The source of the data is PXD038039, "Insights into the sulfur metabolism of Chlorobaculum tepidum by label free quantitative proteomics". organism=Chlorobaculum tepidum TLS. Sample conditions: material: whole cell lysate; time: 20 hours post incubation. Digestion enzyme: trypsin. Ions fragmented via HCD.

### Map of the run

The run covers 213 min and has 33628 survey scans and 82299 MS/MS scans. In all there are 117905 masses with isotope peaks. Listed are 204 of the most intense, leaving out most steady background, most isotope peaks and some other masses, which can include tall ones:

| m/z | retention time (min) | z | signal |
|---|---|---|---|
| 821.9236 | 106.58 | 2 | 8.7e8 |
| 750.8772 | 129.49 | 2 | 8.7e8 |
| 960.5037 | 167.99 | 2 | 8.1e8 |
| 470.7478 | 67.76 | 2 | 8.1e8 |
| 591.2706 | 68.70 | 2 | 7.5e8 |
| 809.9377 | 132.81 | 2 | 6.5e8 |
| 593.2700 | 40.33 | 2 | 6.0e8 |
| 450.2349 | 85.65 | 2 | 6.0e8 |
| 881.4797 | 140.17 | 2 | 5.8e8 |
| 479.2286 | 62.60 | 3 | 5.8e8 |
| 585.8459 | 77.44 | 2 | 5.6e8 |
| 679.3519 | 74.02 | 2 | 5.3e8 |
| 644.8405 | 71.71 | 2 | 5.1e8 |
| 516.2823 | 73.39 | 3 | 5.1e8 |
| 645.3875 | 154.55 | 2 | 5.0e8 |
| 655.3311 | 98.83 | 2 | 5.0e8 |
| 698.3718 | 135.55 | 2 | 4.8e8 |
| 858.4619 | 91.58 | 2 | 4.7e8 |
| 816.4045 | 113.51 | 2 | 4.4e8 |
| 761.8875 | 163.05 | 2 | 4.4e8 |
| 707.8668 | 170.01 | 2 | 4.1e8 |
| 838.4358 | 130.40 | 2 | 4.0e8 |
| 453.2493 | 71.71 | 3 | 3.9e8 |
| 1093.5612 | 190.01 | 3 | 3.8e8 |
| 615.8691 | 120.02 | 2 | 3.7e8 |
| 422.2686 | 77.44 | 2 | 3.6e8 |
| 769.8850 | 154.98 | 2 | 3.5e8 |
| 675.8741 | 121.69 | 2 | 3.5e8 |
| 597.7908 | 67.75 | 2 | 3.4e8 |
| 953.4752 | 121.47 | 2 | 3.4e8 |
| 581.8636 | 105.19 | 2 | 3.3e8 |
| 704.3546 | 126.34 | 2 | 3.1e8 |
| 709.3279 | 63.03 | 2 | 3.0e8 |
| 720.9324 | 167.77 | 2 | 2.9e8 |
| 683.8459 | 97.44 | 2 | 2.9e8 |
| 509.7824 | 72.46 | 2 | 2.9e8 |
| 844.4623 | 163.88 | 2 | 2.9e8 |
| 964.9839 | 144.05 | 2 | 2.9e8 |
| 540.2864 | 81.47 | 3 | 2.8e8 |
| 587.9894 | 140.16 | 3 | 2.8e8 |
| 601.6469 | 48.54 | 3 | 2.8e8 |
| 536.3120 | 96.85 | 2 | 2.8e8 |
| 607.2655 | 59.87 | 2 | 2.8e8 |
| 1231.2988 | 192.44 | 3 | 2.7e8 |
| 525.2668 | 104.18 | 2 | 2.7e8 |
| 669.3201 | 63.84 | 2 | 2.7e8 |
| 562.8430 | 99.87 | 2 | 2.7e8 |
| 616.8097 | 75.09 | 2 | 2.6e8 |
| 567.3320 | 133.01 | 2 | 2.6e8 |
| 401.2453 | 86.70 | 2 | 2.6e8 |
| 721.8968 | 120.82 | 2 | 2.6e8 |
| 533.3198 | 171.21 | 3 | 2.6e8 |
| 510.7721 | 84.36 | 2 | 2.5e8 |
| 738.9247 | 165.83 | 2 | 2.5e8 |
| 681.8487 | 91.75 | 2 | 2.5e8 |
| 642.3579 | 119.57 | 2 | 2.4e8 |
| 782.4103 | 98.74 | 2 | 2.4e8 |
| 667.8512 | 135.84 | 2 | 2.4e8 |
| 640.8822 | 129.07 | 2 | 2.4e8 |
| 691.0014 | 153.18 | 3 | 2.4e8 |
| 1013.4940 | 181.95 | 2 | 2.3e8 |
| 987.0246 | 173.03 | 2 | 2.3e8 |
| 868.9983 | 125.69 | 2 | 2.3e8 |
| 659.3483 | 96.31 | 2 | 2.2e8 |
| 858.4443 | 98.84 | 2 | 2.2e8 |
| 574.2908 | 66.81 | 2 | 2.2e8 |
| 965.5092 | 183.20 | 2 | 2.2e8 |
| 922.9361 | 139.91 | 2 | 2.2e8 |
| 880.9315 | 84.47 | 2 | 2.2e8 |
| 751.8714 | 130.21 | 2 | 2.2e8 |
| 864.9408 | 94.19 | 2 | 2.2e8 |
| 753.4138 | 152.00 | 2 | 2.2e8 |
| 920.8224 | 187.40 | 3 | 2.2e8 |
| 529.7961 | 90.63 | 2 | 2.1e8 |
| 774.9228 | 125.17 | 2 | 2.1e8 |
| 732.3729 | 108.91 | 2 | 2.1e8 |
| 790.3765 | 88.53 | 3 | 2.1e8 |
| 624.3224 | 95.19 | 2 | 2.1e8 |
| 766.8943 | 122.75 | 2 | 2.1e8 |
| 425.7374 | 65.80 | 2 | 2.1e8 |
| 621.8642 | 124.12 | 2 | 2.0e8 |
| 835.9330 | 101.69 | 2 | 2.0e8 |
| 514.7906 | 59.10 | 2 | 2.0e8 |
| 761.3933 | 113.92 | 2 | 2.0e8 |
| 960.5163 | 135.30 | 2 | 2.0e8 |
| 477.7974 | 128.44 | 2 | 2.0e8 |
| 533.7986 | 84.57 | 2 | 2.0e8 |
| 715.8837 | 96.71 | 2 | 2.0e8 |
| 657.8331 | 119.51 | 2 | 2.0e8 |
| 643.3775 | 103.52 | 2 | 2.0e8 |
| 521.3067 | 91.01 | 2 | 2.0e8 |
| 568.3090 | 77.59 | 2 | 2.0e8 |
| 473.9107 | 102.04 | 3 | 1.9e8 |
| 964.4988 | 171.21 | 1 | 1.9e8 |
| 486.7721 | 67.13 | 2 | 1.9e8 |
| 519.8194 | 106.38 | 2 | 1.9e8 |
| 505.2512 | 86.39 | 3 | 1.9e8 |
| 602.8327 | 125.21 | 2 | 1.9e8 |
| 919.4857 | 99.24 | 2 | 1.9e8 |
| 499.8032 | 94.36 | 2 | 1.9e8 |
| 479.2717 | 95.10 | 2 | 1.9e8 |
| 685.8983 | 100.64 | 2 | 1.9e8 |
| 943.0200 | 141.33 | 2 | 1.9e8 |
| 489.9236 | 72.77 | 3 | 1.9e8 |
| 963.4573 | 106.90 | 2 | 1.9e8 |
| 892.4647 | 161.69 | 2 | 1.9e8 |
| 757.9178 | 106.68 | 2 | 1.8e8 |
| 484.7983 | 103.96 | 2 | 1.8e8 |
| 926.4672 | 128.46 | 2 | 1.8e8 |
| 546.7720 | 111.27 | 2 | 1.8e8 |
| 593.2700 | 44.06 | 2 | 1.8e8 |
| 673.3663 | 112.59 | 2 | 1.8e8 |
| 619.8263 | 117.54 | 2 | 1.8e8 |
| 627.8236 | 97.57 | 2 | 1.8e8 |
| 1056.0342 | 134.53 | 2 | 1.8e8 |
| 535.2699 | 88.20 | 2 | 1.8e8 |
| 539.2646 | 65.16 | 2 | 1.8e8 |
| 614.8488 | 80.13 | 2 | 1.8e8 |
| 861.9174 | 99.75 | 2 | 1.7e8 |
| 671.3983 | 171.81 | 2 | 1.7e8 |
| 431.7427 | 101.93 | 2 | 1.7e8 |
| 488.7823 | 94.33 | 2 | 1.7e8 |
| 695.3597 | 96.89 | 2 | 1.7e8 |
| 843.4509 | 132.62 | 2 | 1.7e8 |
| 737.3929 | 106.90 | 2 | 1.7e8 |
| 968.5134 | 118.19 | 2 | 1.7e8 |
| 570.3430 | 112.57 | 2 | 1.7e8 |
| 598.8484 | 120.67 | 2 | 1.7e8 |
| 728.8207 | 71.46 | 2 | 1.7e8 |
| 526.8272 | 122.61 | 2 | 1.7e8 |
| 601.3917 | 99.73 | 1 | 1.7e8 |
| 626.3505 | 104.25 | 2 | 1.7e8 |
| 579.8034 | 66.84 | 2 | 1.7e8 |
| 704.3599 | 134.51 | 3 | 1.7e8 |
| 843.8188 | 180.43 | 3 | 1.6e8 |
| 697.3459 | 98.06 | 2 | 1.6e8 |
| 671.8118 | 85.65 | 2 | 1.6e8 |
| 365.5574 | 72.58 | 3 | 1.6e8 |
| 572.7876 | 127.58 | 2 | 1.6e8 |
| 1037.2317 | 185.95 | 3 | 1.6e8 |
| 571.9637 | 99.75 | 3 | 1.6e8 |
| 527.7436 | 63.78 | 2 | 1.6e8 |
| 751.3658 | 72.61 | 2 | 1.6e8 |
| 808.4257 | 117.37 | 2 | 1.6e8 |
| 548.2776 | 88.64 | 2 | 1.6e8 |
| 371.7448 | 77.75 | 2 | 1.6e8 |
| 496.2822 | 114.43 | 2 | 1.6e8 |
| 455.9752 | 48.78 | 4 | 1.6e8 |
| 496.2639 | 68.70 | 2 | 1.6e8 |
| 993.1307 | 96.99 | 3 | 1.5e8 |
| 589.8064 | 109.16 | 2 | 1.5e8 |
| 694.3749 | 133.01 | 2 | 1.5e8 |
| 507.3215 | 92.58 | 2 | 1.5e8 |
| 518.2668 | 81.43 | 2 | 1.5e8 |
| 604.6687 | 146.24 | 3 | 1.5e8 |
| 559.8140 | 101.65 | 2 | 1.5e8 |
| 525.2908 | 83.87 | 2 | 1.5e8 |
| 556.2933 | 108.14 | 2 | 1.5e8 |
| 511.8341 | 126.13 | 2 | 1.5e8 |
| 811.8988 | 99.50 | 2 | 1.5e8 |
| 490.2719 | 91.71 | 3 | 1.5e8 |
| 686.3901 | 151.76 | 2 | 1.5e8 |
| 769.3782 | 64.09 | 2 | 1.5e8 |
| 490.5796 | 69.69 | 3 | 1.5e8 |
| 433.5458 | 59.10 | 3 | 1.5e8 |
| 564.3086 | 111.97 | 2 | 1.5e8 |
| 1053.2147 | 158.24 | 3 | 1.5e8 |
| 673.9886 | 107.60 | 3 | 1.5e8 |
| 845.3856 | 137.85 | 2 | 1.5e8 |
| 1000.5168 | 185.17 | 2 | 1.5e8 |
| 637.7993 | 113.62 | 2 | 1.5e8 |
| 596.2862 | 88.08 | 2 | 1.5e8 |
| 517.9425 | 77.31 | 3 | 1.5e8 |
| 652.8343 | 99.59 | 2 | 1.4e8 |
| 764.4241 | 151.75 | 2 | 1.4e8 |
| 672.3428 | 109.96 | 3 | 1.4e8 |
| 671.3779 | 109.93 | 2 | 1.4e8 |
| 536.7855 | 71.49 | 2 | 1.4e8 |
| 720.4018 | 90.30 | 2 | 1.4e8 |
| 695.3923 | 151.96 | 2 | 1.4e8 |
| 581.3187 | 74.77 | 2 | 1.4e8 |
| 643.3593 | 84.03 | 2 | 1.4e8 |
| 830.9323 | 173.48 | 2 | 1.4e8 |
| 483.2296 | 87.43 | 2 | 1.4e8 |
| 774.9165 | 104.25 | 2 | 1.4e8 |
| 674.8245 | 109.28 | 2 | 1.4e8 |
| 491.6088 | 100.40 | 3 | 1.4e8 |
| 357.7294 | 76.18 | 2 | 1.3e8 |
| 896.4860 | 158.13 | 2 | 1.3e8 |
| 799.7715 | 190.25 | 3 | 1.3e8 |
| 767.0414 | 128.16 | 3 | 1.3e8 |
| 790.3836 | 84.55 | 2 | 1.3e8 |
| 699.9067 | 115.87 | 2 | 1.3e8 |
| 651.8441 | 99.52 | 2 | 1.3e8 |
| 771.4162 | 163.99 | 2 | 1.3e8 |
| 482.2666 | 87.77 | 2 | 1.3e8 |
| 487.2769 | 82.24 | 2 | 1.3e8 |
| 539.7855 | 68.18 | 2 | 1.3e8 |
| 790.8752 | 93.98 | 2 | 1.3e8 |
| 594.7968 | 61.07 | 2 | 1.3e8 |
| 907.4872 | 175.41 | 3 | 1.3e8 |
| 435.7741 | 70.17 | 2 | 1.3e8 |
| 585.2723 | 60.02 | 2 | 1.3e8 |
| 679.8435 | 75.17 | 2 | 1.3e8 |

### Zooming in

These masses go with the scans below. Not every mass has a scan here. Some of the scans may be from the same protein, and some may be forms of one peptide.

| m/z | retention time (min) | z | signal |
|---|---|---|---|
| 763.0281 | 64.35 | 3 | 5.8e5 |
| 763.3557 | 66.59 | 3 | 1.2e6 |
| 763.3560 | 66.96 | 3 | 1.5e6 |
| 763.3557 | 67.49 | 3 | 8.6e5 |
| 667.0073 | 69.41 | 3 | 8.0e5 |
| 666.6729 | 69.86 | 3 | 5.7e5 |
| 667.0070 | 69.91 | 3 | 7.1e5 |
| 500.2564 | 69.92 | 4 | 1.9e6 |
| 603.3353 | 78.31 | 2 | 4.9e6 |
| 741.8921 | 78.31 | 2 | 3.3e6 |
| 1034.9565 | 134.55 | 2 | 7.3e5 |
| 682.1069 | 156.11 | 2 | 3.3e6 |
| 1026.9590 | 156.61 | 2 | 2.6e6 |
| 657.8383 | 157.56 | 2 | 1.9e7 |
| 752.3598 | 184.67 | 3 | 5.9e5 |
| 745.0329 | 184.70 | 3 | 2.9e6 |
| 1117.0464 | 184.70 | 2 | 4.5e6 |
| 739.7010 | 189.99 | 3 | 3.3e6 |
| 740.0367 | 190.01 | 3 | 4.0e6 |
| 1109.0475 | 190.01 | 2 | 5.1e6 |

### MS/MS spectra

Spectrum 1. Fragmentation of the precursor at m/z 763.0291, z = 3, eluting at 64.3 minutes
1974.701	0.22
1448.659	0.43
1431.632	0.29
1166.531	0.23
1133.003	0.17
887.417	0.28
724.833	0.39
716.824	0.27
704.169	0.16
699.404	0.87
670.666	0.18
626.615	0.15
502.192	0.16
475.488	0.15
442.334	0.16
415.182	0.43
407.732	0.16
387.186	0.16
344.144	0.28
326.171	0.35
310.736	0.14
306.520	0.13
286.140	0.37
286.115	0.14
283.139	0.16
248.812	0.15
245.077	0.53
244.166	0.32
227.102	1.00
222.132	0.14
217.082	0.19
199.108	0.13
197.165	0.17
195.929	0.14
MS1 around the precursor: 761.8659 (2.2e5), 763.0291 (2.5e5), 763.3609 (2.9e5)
Marked peaks:
244.166: y2 +PK
1166.531: y13
1448.659: y16 +PAN
724.833: y16(2+)
887.417: y19(2+) +PEV
286.140: b3 +AVD
415.182: b4 +E
1431.632: y16-NH3
387.186: a4
283.139: internal PAN
286.115: internal NGN
326.171: internal EVP
344.144: internal VDE
Peptide matches:
#1 AVDEVPEVPANGNGNGSGNGHAPK - probable, 90%
Protein: Vitamin B12-dependent ribonucleotide reductase (CT0578, Q8KEV4)

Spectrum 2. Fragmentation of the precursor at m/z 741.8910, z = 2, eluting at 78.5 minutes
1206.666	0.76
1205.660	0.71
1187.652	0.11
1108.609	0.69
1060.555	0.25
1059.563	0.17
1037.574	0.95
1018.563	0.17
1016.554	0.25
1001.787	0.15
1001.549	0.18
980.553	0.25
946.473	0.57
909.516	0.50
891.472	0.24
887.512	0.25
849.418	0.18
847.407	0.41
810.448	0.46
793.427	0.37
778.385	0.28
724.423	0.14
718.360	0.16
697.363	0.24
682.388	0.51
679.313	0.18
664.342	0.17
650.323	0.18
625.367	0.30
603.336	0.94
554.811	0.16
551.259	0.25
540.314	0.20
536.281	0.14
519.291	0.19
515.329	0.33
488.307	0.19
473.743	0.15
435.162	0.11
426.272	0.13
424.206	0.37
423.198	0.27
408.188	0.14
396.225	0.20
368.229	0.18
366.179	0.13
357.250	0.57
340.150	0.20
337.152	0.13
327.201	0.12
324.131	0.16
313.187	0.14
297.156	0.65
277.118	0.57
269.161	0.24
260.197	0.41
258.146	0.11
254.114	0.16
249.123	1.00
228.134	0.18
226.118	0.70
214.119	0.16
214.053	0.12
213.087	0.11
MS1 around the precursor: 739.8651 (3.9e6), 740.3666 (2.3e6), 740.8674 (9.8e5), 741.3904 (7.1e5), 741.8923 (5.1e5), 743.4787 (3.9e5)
Marked peaks:
260.197: y2 +IK
488.307: y4 +EV
625.367: y5 +H
682.388: y6 +G
810.448: y7 +Q
909.516: y8 +V
980.553: y9 +A
1037.574: y10 +G
519.291: y10(2+)
1108.609: y11 +A
554.811: y11(2+)
1205.660: y12 +P
603.336: y12(2+)
277.118: b2 +FE
793.427: y7-NH3
1187.652: y12-H2O
249.123: a2
226.118: internal PAG
228.134: internal VQ
297.156: internal PAGA
324.131: internal GHE
366.179: internal HEV
396.225: internal PAGAV
423.198: internal GHEV
1206.666: y12 M+1
Peptide matches:
#1 FEPAGAVQGHEVIK via the M+1 peak - confident, 99%
Protein: Vitamin B12-dependent ribonucleotide reductase (CT0578, Q8KEV4)

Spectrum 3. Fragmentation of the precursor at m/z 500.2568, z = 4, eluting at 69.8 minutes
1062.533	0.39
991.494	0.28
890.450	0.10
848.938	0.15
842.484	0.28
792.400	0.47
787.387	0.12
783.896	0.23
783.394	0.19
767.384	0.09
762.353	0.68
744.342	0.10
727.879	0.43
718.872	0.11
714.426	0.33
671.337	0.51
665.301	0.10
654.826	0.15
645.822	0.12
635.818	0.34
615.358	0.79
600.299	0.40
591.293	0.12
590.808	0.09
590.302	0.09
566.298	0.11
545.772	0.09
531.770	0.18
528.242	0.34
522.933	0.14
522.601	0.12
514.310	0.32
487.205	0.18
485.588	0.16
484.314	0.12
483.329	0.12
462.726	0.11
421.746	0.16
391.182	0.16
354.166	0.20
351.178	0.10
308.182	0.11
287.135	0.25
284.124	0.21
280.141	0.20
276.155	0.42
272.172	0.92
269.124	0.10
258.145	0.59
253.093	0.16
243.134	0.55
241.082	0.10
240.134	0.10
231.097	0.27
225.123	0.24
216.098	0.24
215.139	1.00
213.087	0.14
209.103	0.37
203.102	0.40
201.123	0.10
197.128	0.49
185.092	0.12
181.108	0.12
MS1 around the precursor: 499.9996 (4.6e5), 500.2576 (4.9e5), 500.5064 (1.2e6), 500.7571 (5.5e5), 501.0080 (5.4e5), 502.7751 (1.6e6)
Marked peaks:
276.155: y2 +EK
391.182: y3 +D
528.242: y4 +H
665.301: y5 +H
762.353: y6 +P
890.450: y7 +K
991.494: y8 +T
1062.533: y9 +A
531.770: y9(2+)
600.299: y10(2+) +H
635.818: y11(2+) +A
671.337: y12(2+) +A
727.879: y13(2+) +L
485.588: y13(3+)
792.400: y14(2+) +E
848.938: y15(2+) +L
566.298: y15(3+)
258.145: y2-H2O
744.342: y6-H2O
591.293: y10-H2O(2+)
718.872: y13-H2O(2+)
783.394: y14-H2O(2+)
284.124: b3-H2O
181.108: internal AH-CO
203.102: internal TE-CO
209.103: internal AH
213.087: internal TE-H2O
215.139: internal EL-CO
225.123: internal EL-H2O
231.097: internal TE
243.134: internal EL
253.093: internal HD
280.141: internal AAH
351.178: internal AAHA
487.205: internal PHHD
783.896: y14-H2O(2+) M+1
Peptide matches:
#1 ATELELAAHATKPHHDEK - confident, 99%
Protein: Vitamin B12-dependent ribonucleotide reductase (CT0578, Q8KEV4)

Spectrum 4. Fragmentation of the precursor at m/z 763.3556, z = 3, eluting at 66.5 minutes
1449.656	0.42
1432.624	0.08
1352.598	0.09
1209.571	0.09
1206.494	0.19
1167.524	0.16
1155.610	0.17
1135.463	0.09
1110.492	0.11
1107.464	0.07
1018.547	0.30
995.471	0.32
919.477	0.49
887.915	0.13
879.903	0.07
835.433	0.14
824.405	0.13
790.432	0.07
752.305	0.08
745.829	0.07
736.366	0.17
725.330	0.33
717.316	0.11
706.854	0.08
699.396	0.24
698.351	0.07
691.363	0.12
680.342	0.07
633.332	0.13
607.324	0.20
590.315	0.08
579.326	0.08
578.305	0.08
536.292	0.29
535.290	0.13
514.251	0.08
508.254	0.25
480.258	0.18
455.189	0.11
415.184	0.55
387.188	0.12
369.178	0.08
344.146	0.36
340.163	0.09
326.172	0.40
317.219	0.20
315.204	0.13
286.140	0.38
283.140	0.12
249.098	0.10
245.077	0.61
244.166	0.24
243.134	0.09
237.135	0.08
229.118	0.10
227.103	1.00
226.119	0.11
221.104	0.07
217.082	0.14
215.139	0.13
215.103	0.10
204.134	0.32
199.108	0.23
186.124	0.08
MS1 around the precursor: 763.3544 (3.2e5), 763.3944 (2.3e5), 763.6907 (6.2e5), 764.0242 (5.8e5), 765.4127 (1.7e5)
Compared with scan 1, this peptide measures about 0.98 Da heavier. Shared peaks include that scan's b3, b4 and y2. Shifted by that mass, divided by the ion's charge: that scan's y13 to 1167.524, y16 to 1449.656, y16(2+) to 725.330, y19(2+) to 887.915.
Marked peaks:
244.166: y2 +PK
315.204: y3 +A
680.342: y7
824.405: y9 +GS
995.471: y11 +GN
1110.492: y12 +N(+0.98)
1167.524: y13 +G
1352.598: y15 +AN
1449.656: y16 +P
725.330: y16(2+)
887.915: y19(2+) +PEV
286.140: b3 +AVD
415.184: b4 +E
514.251: b5 +V
1432.624: y16-NH3
387.188: a4
283.140: internal PAN
326.172: internal EVP
340.163: internal PANG
344.146: internal VDE
455.189: internal PANGN(+0.98)
Peptide matches:
#1 AVDEVPEVPANGN(+0.98)GNGSGNGHAPK - probable, 95%
Protein: Vitamin B12-dependent ribonucleotide reductase (CT0578, Q8KEV4)

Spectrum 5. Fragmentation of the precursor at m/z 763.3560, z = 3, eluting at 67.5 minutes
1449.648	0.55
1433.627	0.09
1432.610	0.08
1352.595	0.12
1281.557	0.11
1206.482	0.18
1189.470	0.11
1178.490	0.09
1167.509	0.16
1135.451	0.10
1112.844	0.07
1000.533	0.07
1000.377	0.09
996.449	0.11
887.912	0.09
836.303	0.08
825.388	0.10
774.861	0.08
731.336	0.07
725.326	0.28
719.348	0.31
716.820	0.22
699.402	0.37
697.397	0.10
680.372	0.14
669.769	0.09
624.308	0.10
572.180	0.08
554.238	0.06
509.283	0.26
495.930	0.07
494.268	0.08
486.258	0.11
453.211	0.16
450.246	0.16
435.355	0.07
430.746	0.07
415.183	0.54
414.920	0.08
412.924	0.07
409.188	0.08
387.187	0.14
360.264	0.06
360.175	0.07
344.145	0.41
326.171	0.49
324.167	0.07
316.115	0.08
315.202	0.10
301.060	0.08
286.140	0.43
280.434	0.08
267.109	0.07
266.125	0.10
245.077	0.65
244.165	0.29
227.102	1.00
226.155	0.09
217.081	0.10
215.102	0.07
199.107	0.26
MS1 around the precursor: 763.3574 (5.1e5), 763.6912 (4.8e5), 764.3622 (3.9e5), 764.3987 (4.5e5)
The same precursor as scan 4. A modification may sit on another residue here, which would move the fragments between the two sites. Recurring here: scan 4's b4, y2, y3, y13, y15, y16, y16(2+) and y19(2+).
Marked peaks:
244.165: y2 +PK
315.202: y3 +A
509.283: y5 +GH
624.308: y6 +N(+0.98)
825.388: y9 +GSG
996.449: y11 +GN
1167.509: y13 +GN
1281.557: y14 +N
1352.595: y15 +A
1449.648: y16 +P
725.326: y16(2+)
774.861: y17(2+) +V
887.912: y19(2+) +PE
286.140: b3 +AVD
415.183: b4 +E
226.155: y2-H2O
1432.610: y16-NH3
716.820: y16-NH3(2+)
387.187: a4
266.125: internal GHA
326.171: internal EVP
344.145: internal VDE
Peptide matches:
#1 AVDEVPEVPANGNGNGSGN(+0.98)GHAPK - confident, 98%
Protein: Vitamin B12-dependent ribonucleotide reductase (CT0578, Q8KEV4)

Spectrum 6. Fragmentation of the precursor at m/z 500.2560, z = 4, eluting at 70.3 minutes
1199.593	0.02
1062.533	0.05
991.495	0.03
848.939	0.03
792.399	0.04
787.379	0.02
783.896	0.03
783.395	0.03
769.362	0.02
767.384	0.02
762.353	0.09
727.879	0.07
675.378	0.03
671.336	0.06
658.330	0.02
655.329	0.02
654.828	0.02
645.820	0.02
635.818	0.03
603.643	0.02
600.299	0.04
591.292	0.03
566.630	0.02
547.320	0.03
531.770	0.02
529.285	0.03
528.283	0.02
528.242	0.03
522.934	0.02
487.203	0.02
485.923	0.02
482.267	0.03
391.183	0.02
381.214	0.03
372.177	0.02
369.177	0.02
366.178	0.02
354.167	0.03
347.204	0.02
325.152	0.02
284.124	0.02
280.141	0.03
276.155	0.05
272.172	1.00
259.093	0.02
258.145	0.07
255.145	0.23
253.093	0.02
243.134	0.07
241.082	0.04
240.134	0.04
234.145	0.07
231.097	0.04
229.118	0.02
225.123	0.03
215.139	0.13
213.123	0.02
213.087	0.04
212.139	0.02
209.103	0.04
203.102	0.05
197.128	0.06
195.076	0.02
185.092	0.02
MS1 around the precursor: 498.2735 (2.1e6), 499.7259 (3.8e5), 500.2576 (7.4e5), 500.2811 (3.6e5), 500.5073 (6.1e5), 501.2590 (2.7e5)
Same precursor as scan 3. Recurring here: that scan's y9, y9(2+), y10(2+), y11(2+), y12(2+), y13(2+), y14(2+) and y15(2+).
Marked peaks:
276.155: y2 +EK
391.183: y3 +D
528.242: y4 +H
762.353: y6 +PH
991.495: y8 +TK
1062.533: y9 +A
531.770: y9(2+)
1199.593: y10 +H
600.299: y10(2+)
635.818: y11(2+) +A
671.336: y12(2+) +A
727.879: y13(2+) +L
792.399: y14(2+) +E
848.939: y15(2+) +L
258.145: y2-H2O
591.292: y10-H2O(2+)
783.395: y14-H2O(2+)
284.124: b3-H2O
280.141: internal AAH
354.167: internal ELE-H2O
372.177: internal ELE
487.203: internal PHHD
783.896: y14-H2O(2+) M+1
Peptide matches:
#1 ATELELAAHATKPHHDEK - confident, 99%
Protein: Vitamin B12-dependent ribonucleotide reductase (CT0578, Q8KEV4)

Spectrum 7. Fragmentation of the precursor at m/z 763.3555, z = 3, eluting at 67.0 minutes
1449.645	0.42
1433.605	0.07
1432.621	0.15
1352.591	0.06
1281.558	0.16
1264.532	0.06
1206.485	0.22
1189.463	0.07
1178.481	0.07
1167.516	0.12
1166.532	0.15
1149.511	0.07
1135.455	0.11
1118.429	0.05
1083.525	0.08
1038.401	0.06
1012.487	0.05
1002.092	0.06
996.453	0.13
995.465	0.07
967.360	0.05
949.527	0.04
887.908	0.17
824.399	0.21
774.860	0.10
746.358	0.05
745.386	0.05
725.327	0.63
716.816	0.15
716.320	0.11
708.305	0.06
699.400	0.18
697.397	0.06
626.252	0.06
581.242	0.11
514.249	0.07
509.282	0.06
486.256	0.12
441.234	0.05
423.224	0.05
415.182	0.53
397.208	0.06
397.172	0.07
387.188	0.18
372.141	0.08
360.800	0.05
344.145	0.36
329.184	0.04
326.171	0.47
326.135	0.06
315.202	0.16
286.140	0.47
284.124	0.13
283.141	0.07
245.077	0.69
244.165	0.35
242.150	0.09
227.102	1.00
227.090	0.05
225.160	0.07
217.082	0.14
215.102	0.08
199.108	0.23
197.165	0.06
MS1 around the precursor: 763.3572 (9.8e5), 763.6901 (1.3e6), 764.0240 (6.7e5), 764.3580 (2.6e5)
Marked peaks:
244.165: y2 +PK
315.202: y3 +A
509.282: y5 +GH
824.399: y9
996.453: y11 +GN(+0.98)
1167.516: y13 +GN
1281.558: y14 +N
1352.591: y15 +A
1449.645: y16 +P
725.327: y16(2+)
774.860: y17(2+) +V
887.908: y19(2+) +PE
286.140: b3 +AVD
415.182: b4 +E
514.249: b5 +V
1149.511: y13-H2O
1264.532: y14-NH3
1432.621: y16-NH3
716.320: y16-H2O(2+)
716.816: y16-NH3(2+)
397.172: b4-H2O
387.188: a4
486.256: a5
199.108: internal PE-CO
215.102: internal VD
217.082: internal DE-CO
227.102: internal PE
245.077: internal DE
283.141: internal PAN
326.135: internal VDE-H2O
326.171: internal EVP
344.145: internal VDE
397.208: internal EVPA
423.224: internal PEVP
Peptide matches:
#1 AVDEVPEVPANGNGN(+0.98)GSGNGHAPK - possible, 40%
#2 AVDEVPEVPAN(+0.98)GNGNGSGNGHAPK - unlikely, 35%
#3 AVDEVPEVPANGN(+0.98)GNGSGNGHAPK - unlikely, 20%
Protein: Vitamin B12-dependent ribonucleotide reductase (CT0578, Q8KEV4)

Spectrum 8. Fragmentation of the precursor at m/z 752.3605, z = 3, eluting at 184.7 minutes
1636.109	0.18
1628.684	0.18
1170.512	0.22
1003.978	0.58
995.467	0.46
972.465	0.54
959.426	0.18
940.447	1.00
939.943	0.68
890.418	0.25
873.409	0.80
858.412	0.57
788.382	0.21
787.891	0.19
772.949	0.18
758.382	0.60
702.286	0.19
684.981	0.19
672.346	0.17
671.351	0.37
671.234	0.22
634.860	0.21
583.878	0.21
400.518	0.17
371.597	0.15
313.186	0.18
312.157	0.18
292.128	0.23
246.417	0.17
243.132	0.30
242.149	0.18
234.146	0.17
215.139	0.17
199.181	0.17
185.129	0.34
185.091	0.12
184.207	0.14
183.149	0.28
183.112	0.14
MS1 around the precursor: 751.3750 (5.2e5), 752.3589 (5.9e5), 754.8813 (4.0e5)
Marked peaks:
671.351: y5
758.382: y6 +S
873.409: y7 +D
972.465: y8 +V
788.382: y13(2+)
890.418: y15(2+) +GM(+15.99)
185.129: b2 +AL
313.186: b3 +Q
1170.512: b10
858.412: y15-CH4SO(2+)
Peptide matches:
#1 ALQYGM(+15.99)PLEELVDSFTFTR with a sodium ion in place of a proton (+21.982 Da); the site is not settled - probable, 90%
Protein: Vitamin B12-dependent ribonucleotide reductase (CT0578, Q8KEV4)

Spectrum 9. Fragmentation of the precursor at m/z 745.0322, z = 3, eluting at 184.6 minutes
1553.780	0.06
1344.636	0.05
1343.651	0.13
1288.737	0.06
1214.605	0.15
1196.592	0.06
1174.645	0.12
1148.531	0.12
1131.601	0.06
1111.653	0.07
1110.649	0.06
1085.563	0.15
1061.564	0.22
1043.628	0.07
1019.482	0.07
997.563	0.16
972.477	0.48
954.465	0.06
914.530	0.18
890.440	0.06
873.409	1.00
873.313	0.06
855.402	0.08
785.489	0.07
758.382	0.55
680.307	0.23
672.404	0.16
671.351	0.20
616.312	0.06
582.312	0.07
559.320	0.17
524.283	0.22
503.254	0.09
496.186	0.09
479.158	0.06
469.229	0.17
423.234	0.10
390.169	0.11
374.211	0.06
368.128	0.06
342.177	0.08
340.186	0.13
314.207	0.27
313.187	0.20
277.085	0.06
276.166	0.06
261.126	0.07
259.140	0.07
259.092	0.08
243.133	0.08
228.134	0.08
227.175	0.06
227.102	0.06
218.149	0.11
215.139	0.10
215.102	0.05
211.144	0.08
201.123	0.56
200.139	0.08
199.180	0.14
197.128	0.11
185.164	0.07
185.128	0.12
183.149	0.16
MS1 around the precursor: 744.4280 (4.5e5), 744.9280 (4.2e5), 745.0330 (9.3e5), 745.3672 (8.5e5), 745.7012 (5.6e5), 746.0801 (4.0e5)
Against scan 8, the neutral mass is about 21.98 Da lighter. Shared peaks include that scan's b2, b3, y5, y6, y7 and y8. Moved by the same mass: scan 8's b10 to 1148.531.
Marked peaks:
276.166: y2 +TR
423.234: y3 +F
524.283: y4 +T
671.351: y5 +F
758.382: y6 +S
873.409: y7 +D
972.477: y8 +V
1085.563: y9 +L
1214.605: y10 +E
1343.651: y11 +E
1553.780: y13 +PL
185.128: b2 +AL
313.187: b3 +Q
680.307: b6 +YGM(+15.99)
890.440: b8 +PL
1019.482: b9 +E
1148.531: b10 +E
259.140: y2-NH3
855.402: y7-H2O
954.465: y8-H2O
1196.592: y10-H2O
616.312: b6-CH4SO
183.149: internal PL-CO
211.144: internal PL
215.102: internal VD
215.139: internal LE-CO
243.133: internal LE
259.092: internal EE
340.186: internal PLE
368.128: internal YGM(+15.99)
469.229: internal PLEE
496.186: internal QYGM(+15.99)
582.312: internal PLEEL
Peptide matches:
#1 ALQYGM(+15.99)PLEELVDSFTFTR - confident, 99%
Protein: Vitamin B12-dependent ribonucleotide reductase (CT0578, Q8KEV4)
Apparently also in the isolation window: TVLIM(+15.99)ELINNIAK, charge 2, m/z 744.43; its peaks: b2 201.123, y2 218.149, b3 314.207, y5 559.320, y6 672.404, y7 785.489, y8 914.530, y9 1061.564, y10 1174.645

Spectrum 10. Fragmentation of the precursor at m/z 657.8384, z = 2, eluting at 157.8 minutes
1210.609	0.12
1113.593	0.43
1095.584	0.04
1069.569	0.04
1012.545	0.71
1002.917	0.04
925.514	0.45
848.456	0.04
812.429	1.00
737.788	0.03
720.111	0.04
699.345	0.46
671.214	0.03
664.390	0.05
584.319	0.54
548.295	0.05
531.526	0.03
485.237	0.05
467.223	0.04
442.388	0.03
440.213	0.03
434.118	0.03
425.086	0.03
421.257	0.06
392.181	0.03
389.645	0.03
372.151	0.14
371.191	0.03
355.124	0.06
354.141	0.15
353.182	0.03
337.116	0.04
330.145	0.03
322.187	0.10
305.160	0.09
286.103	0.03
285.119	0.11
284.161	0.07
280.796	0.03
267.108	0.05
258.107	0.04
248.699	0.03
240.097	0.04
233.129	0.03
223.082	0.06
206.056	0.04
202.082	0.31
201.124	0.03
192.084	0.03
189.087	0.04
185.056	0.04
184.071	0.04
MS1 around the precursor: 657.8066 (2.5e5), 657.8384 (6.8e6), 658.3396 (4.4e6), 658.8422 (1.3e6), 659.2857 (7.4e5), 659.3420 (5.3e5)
Marked peaks:
322.187: y2 +FR
421.257: y3 +V
584.319: y4 +Y
699.345: y5 +D
812.429: y6 +L
925.514: y7 +I
1012.545: y8 +S
1113.593: y9 +T
202.082: b2 +NS
305.160: y2-NH3
1095.584: y9-H2O
548.295: y9-H2O(2+)
184.071: b2-H2O
185.056: b2-NH3
285.119: b3-H2O
286.103: b3-NH3
372.151: b4-H2O
485.237: b5-H2O
189.087: internal ST
201.124: internal SI
392.181: internal LDY
Peptide matches:
#1 NSTSILDYVFR - confident, 99%
Protein: Vitamin B12-dependent ribonucleotide reductase (CT0578, Q8KEV4)

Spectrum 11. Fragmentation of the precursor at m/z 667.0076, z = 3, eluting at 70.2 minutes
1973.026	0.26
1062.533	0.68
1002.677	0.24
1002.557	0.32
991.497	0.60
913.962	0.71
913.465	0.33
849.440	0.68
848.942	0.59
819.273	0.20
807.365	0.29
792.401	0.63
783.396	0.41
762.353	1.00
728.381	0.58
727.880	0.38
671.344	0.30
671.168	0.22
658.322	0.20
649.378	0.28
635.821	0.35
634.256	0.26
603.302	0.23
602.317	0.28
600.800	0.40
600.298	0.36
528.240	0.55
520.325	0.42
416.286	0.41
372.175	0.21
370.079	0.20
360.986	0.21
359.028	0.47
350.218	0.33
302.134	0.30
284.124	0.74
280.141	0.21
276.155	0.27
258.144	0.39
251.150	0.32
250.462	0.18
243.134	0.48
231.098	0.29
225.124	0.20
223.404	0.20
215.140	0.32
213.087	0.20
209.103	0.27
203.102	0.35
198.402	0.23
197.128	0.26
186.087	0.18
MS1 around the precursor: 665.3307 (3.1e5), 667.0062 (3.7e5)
Marked peaks:
276.155: y2 +EK
528.240: y4 +HD
762.353: y6 +PH
991.497: y8 +TK
1062.533: y9 +A
600.298: y10(2+) +H
635.821: y11(2+) +A
727.880: y13(2+) +LA
792.401: y14(2+) +E
848.942: y15(2+) +L
913.465: y16(2+) +E
302.134: b3 +ATE
728.381: b7
258.144: y2-H2O
783.396: y14-H2O(2+)
284.124: b3-H2O
203.102: internal TE-CO
209.103: internal AH
213.087: internal TE-H2O
215.140: internal EL-CO
225.124: internal EL-H2O
231.098: internal TE
243.134: internal EL
280.141: internal AAH
372.175: internal ELE
600.800: y10(2+) M+1
849.440: y15(2+) M+1
913.962: y16(2+) M+1
Peptide matches:
#1 ATELELAAHATKPHHDEK via the M+1 peak - confident, 99%
Protein: Vitamin B12-dependent ribonucleotide reductase (CT0578, Q8KEV4)

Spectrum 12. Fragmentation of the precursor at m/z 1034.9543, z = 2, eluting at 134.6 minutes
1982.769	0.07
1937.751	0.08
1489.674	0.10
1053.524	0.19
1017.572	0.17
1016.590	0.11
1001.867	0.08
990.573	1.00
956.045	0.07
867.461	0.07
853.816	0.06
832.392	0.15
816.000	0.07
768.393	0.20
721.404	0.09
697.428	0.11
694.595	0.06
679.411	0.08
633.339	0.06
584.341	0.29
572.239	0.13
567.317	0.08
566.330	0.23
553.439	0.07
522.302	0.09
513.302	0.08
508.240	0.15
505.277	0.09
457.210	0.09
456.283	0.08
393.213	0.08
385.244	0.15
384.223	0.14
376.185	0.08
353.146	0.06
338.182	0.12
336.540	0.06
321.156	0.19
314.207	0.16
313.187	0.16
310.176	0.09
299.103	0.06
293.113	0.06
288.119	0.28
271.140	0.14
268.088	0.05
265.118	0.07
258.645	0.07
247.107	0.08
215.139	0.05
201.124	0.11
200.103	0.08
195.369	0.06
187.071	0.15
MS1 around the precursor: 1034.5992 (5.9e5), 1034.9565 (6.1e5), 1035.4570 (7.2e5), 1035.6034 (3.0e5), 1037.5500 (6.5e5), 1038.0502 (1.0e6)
Marked peaks:
310.176: y2 +YK
457.210: y3 +M(+15.99)
572.239: y4 +D
832.392: y6 +FI
1489.674: y13
288.119: b3 +TGE
393.213: y3-CH4SO
508.240: y4-CH4SO
768.393: y6-CH4SO
867.461: y7-CH4SO
1053.524: y9-CH4SO
Peptide matches:
#1 TGEYEDGSLGEVFIDM(+15.99)YK - probable, 90%
Protein: Vitamin B12-dependent ribonucleotide reductase (CT0578, Q8KEV4)

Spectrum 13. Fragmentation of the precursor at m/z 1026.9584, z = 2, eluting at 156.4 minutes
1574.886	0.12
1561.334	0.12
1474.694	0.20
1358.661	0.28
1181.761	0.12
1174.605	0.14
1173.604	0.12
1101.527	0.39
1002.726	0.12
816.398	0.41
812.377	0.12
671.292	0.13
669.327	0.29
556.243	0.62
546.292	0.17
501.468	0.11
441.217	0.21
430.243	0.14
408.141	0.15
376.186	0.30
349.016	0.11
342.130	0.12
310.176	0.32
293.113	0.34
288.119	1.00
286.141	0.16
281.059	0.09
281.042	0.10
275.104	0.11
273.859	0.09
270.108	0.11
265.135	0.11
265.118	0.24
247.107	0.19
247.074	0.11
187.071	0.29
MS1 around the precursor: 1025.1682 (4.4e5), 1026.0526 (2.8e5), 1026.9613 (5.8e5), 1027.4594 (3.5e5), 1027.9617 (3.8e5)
Compared with scan 12, this peptide measures about 15.99 Da lighter. Shared peaks include scan 12's b3 and y2. Shifted by that mass: that scan's y3 to 441.217, y4 to 556.243, y6 to 816.398.
Marked peaks:
310.176: y2 +YK
441.217: y3 +M
556.243: y4 +D
669.327: y5 +I
816.398: y6 +F
1101.527: y9 +GEV
1358.661: y12 +GSL
288.119: b3 +TGE
270.108: b3-H2O
187.071: internal GE
247.074: internal DM
265.118: internal EY-CO
275.104: internal EY-H2O
286.141: internal GEV
293.113: internal EY
376.186: internal EVF
408.141: internal YED
Peptide matches:
#1 TGEYEDGSLGEVFIDMYK - probable, 90%
Protein: Vitamin B12-dependent ribonucleotide reductase (CT0578, Q8KEV4)

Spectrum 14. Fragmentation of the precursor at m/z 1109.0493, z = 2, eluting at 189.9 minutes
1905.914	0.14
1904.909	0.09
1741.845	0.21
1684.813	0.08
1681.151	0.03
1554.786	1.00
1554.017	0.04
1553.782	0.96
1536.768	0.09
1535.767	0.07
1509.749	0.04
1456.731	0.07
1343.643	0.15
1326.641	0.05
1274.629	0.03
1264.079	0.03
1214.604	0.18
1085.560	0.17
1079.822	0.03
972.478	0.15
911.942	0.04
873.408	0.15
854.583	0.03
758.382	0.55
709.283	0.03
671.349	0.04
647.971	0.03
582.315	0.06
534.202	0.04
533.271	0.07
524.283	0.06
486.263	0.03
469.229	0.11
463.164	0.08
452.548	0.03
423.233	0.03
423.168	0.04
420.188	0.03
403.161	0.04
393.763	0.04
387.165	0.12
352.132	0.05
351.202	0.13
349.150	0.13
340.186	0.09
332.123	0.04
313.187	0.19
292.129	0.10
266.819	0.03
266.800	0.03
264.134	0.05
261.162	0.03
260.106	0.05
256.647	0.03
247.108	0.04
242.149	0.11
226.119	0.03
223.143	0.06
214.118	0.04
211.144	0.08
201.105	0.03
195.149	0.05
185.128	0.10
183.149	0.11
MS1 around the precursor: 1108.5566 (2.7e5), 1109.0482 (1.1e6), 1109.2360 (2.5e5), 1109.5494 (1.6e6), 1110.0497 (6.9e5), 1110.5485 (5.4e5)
Against scan 9, this peptide measures about 15.99 Da lighter. Shared peaks include that scan's y5, y6, y7, y8, y9, y10, y11 and y13.
Marked peaks:
423.233: y3 +FTR
524.283: y4 +T
671.349: y5 +F
758.382: y6 +S
873.408: y7 +D
972.478: y8 +V
1085.560: y9 +L
1214.604: y10 +E
1343.643: y11 +E
1456.731: y12 +L
1553.782: y13 +P
1684.813: y14 +M
1741.845: y15 +G
1904.909: y16 +Y
185.128: b2 +AL
313.187: b3 +Q
533.271: b5 +YG
1535.767: y13-H2O
1536.768: y13-NH3
183.149: internal PL-CO
211.144: internal PL
242.149: internal LQ
264.134: internal QY-CO
292.129: internal QY
340.186: internal PLE
349.150: internal QYG
352.132: internal YGM
469.229: internal PLEE
582.315: internal PLEEL
1554.786: y13 M+1
1905.914: y16 M+1
Peptide matches:
#1 ALQYGMPLEELVDSFTFTR - confident, 99%
Protein: Vitamin B12-dependent ribonucleotide reductase (CT0578, Q8KEV4)

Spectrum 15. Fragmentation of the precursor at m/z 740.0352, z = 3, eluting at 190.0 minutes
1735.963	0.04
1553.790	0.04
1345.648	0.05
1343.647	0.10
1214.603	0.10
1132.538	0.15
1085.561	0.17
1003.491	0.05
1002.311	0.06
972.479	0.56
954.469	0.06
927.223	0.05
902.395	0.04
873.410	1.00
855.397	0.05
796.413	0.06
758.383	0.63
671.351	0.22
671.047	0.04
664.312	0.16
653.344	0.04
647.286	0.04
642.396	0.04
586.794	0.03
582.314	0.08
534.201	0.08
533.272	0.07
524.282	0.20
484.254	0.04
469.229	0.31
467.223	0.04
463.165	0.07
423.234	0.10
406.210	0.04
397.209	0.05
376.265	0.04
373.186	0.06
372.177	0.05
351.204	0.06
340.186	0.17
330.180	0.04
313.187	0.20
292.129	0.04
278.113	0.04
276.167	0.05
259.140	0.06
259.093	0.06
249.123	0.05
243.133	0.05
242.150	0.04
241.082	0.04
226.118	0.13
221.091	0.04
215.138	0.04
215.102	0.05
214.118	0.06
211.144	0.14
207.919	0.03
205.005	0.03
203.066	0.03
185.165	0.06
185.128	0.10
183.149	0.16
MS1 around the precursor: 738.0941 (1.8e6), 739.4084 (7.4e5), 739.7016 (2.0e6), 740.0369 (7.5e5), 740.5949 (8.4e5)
Marked peaks:
276.167: y2 +TR
423.234: y3 +F
524.282: y4 +T
671.351: y5 +F
758.383: y6 +S
873.410: y7 +D
972.479: y8 +V
1085.561: y9 +L
1214.603: y10 +E
1343.647: y11 +E
1553.790: y13 +PL
185.128: b2 +AL
313.187: b3 +Q
533.272: b5 +YG
664.312: b6 +M
1003.491: b9 +PLE
1132.538: b10 +E
259.140: y2-NH3
406.210: y3-NH3
653.344: y5-H2O
855.397: y7-H2O
954.469: y8-H2O
647.286: b6-NH3
183.149: internal PL-CO
203.066: internal DS
211.144: internal PL
215.102: internal VD
215.138: internal LE-CO
221.091: internal YG
241.082: internal EE-H2O
242.150: internal LQ
243.133: internal LE
249.123: internal FT
259.093: internal EE
292.129: internal QY
340.186: internal PLE
372.177: internal LEE
469.229: internal PLEE
582.314: internal PLEEL
Peptide matches:
#1 ALQYGMPLEELVDSFTFTR via the M+1 peak - confident, 99%
Protein: Vitamin B12-dependent ribonucleotide reductase (CT0578, Q8KEV4)

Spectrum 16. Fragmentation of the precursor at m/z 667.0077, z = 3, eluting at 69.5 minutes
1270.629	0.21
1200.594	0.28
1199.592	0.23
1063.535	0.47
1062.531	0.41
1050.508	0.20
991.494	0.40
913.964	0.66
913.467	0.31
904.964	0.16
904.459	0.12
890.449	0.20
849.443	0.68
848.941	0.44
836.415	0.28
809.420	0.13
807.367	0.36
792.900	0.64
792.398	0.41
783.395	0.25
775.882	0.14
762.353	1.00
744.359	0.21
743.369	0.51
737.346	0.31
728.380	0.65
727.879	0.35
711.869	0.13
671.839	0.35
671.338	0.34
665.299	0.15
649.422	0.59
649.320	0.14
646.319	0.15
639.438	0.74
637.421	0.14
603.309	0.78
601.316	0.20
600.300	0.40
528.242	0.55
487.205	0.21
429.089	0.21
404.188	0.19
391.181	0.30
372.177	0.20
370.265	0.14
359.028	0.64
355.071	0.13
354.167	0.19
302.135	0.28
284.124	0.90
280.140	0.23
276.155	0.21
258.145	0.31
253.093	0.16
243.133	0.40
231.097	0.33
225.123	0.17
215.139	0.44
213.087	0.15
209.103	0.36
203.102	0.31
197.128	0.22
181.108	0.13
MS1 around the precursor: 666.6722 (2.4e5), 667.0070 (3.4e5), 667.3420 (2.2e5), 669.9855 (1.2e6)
Marked peaks:
276.155: y2 +EK
391.181: y3 +D
528.242: y4 +H
665.299: y5 +H
762.353: y6 +P
890.449: y7 +K
991.494: y8 +T
1062.531: y9 +A
1199.592: y10 +H
600.300: y10(2+)
1270.629: y11 +A
671.338: y12(2+) +A
727.879: y13(2+) +L
792.398: y14(2+) +E
848.941: y15(2+) +L
913.467: y16(2+) +E
302.135: b3 +ATE
728.380: b7
258.145: y2-H2O
783.395: y14-H2O(2+)
904.459: y16-H2O(2+)
284.124: b3-H2O
280.140: internal AAH
354.167: internal ELE-H2O
372.177: internal ELE
487.205: internal PHHD
671.839: y12(2+) M+1
792.900: y14(2+) M+1
849.443: y15(2+) M+1
904.964: y16-H2O(2+) M+1
913.964: y16(2+) M+1
1063.535: y9 M+1
1200.594: y10 M+1
Peptide matches:
#1 ATELELAAHATKPHHDEK via the M+1 peak - confident, 99%
Protein: Vitamin B12-dependent ribonucleotide reductase (CT0578, Q8KEV4)

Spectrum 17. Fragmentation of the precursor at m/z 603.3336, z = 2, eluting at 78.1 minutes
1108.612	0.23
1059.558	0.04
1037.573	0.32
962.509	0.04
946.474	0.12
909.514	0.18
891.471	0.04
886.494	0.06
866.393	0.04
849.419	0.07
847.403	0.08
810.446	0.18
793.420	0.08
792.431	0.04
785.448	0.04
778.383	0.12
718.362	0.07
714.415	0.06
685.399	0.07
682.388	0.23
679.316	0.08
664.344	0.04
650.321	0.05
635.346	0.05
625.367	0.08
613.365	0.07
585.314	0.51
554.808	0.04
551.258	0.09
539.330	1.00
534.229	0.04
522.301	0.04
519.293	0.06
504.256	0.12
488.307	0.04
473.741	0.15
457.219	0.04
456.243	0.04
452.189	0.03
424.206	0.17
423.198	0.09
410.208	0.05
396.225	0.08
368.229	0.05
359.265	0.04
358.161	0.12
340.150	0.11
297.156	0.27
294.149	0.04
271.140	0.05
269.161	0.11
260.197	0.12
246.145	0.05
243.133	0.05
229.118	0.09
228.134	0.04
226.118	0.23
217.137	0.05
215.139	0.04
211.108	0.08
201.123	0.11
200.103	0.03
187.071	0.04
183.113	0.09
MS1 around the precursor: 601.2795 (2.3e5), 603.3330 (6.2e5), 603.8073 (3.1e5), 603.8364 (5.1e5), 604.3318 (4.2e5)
Marked peaks:
260.197: y2 +IK
359.265: y3 +V
488.307: y4 +E
625.367: y5 +H
682.388: y6 +G
810.446: y7 +Q
909.514: y8 +V
1037.573: y10 +GA
519.293: y10(2+)
1108.612: y11 +A
554.808: y11(2+)
226.118: b3 +PAG
297.156: b4 +A
396.225: b5 +V
718.362: b8 +QGH
847.403: b9 +E
424.206: b9(2+)
946.474: b10 +V
473.741: b10(2+)
1059.558: b11 +I
792.431: y7-H2O
793.420: y7-NH3
269.161: a4
368.229: a5
200.103: internal AGA
201.123: internal EV-CO
211.108: internal EV-H2O
228.134: internal VQ
229.118: internal EV
423.198: internal GHEV
452.189: internal QGHE
Peptide matches:
#1 PAGAVQGHEVIK - confident, 99%
Protein: Vitamin B12-dependent ribonucleotide reductase (CT0578, Q8KEV4)

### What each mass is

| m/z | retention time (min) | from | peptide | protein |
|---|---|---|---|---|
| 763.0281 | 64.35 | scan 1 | AVDEVPEVPANGNGNGSGNGHAPK | Vitamin B12-dependent ribonucleotide reductase (Q8KEV4) |
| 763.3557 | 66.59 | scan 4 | AVDEVPEVPANGN(+0.98)GNGSGNGHAPK | Vitamin B12-dependent ribonucleotide reductase (Q8KEV4) |
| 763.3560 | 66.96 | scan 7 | AVDEVPEVPANGNGN(+0.98)GSGNGHAPK (site uncertain) | Vitamin B12-dependent ribonucleotide reductase (Q8KEV4) |
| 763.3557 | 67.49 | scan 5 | AVDEVPEVPANGNGNGSGN(+0.98)GHAPK | Vitamin B12-dependent ribonucleotide reductase (Q8KEV4) |
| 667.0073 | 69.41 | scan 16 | ATELELAAHATKPHHDEK via the M+1 peak | Vitamin B12-dependent ribonucleotide reductase (Q8KEV4) |
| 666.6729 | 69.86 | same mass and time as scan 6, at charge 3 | ATELELAAHATKPHHDEK | Vitamin B12-dependent ribonucleotide reductase (Q8KEV4) |
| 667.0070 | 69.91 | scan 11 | ATELELAAHATKPHHDEK via the M+1 peak | Vitamin B12-dependent ribonucleotide reductase (Q8KEV4) |
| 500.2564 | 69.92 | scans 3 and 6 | ATELELAAHATKPHHDEK | Vitamin B12-dependent ribonucleotide reductase (Q8KEV4) |
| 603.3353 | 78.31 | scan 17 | PAGAVQGHEVIK | Vitamin B12-dependent ribonucleotide reductase (Q8KEV4) |
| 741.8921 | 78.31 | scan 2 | FEPAGAVQGHEVIK via the M+1 peak | Vitamin B12-dependent ribonucleotide reductase (Q8KEV4) |
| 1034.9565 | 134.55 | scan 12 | TGEYEDGSLGEVFIDM(+15.99)YK | Vitamin B12-dependent ribonucleotide reductase (Q8KEV4) |
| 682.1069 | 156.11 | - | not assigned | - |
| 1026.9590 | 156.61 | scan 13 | TGEYEDGSLGEVFIDMYK | Vitamin B12-dependent ribonucleotide reductase (Q8KEV4) |
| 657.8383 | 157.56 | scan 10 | NSTSILDYVFR | Vitamin B12-dependent ribonucleotide reductase (Q8KEV4) |
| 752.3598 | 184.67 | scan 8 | ALQYGM(+15.99)PLEELVDSFTFTR, carrying a sodium ion in place of a proton (+21.982 Da) at an undetermined site | Vitamin B12-dependent ribonucleotide reductase (Q8KEV4) |
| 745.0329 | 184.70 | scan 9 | ALQYGM(+15.99)PLEELVDSFTFTR | Vitamin B12-dependent ribonucleotide reductase (Q8KEV4) |
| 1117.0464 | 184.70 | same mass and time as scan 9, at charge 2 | ALQYGM(+15.99)PLEELVDSFTFTR | Vitamin B12-dependent ribonucleotide reductase (Q8KEV4) |
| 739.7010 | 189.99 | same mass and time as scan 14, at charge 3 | ALQYGMPLEELVDSFTFTR | Vitamin B12-dependent ribonucleotide reductase (Q8KEV4) |
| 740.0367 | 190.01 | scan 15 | ALQYGMPLEELVDSFTFTR via the M+1 peak | Vitamin B12-dependent ribonucleotide reductase (Q8KEV4) |
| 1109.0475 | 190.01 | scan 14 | ALQYGMPLEELVDSFTFTR | Vitamin B12-dependent ribonucleotide reductase (Q8KEV4) |

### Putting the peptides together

- Scans 1, 2, 3, 4, 5, 6, 7, 8, 9, 10, 11, 12, 13, 14, 15, 16 and 17: 7 peptides of Vitamin B12-dependent ribonucleotide reductase (CT0578, Q8KEV4). These scans cover residues 943-960, 979-1022, 1039-1062 and 1065-1082 of its 1129 residues.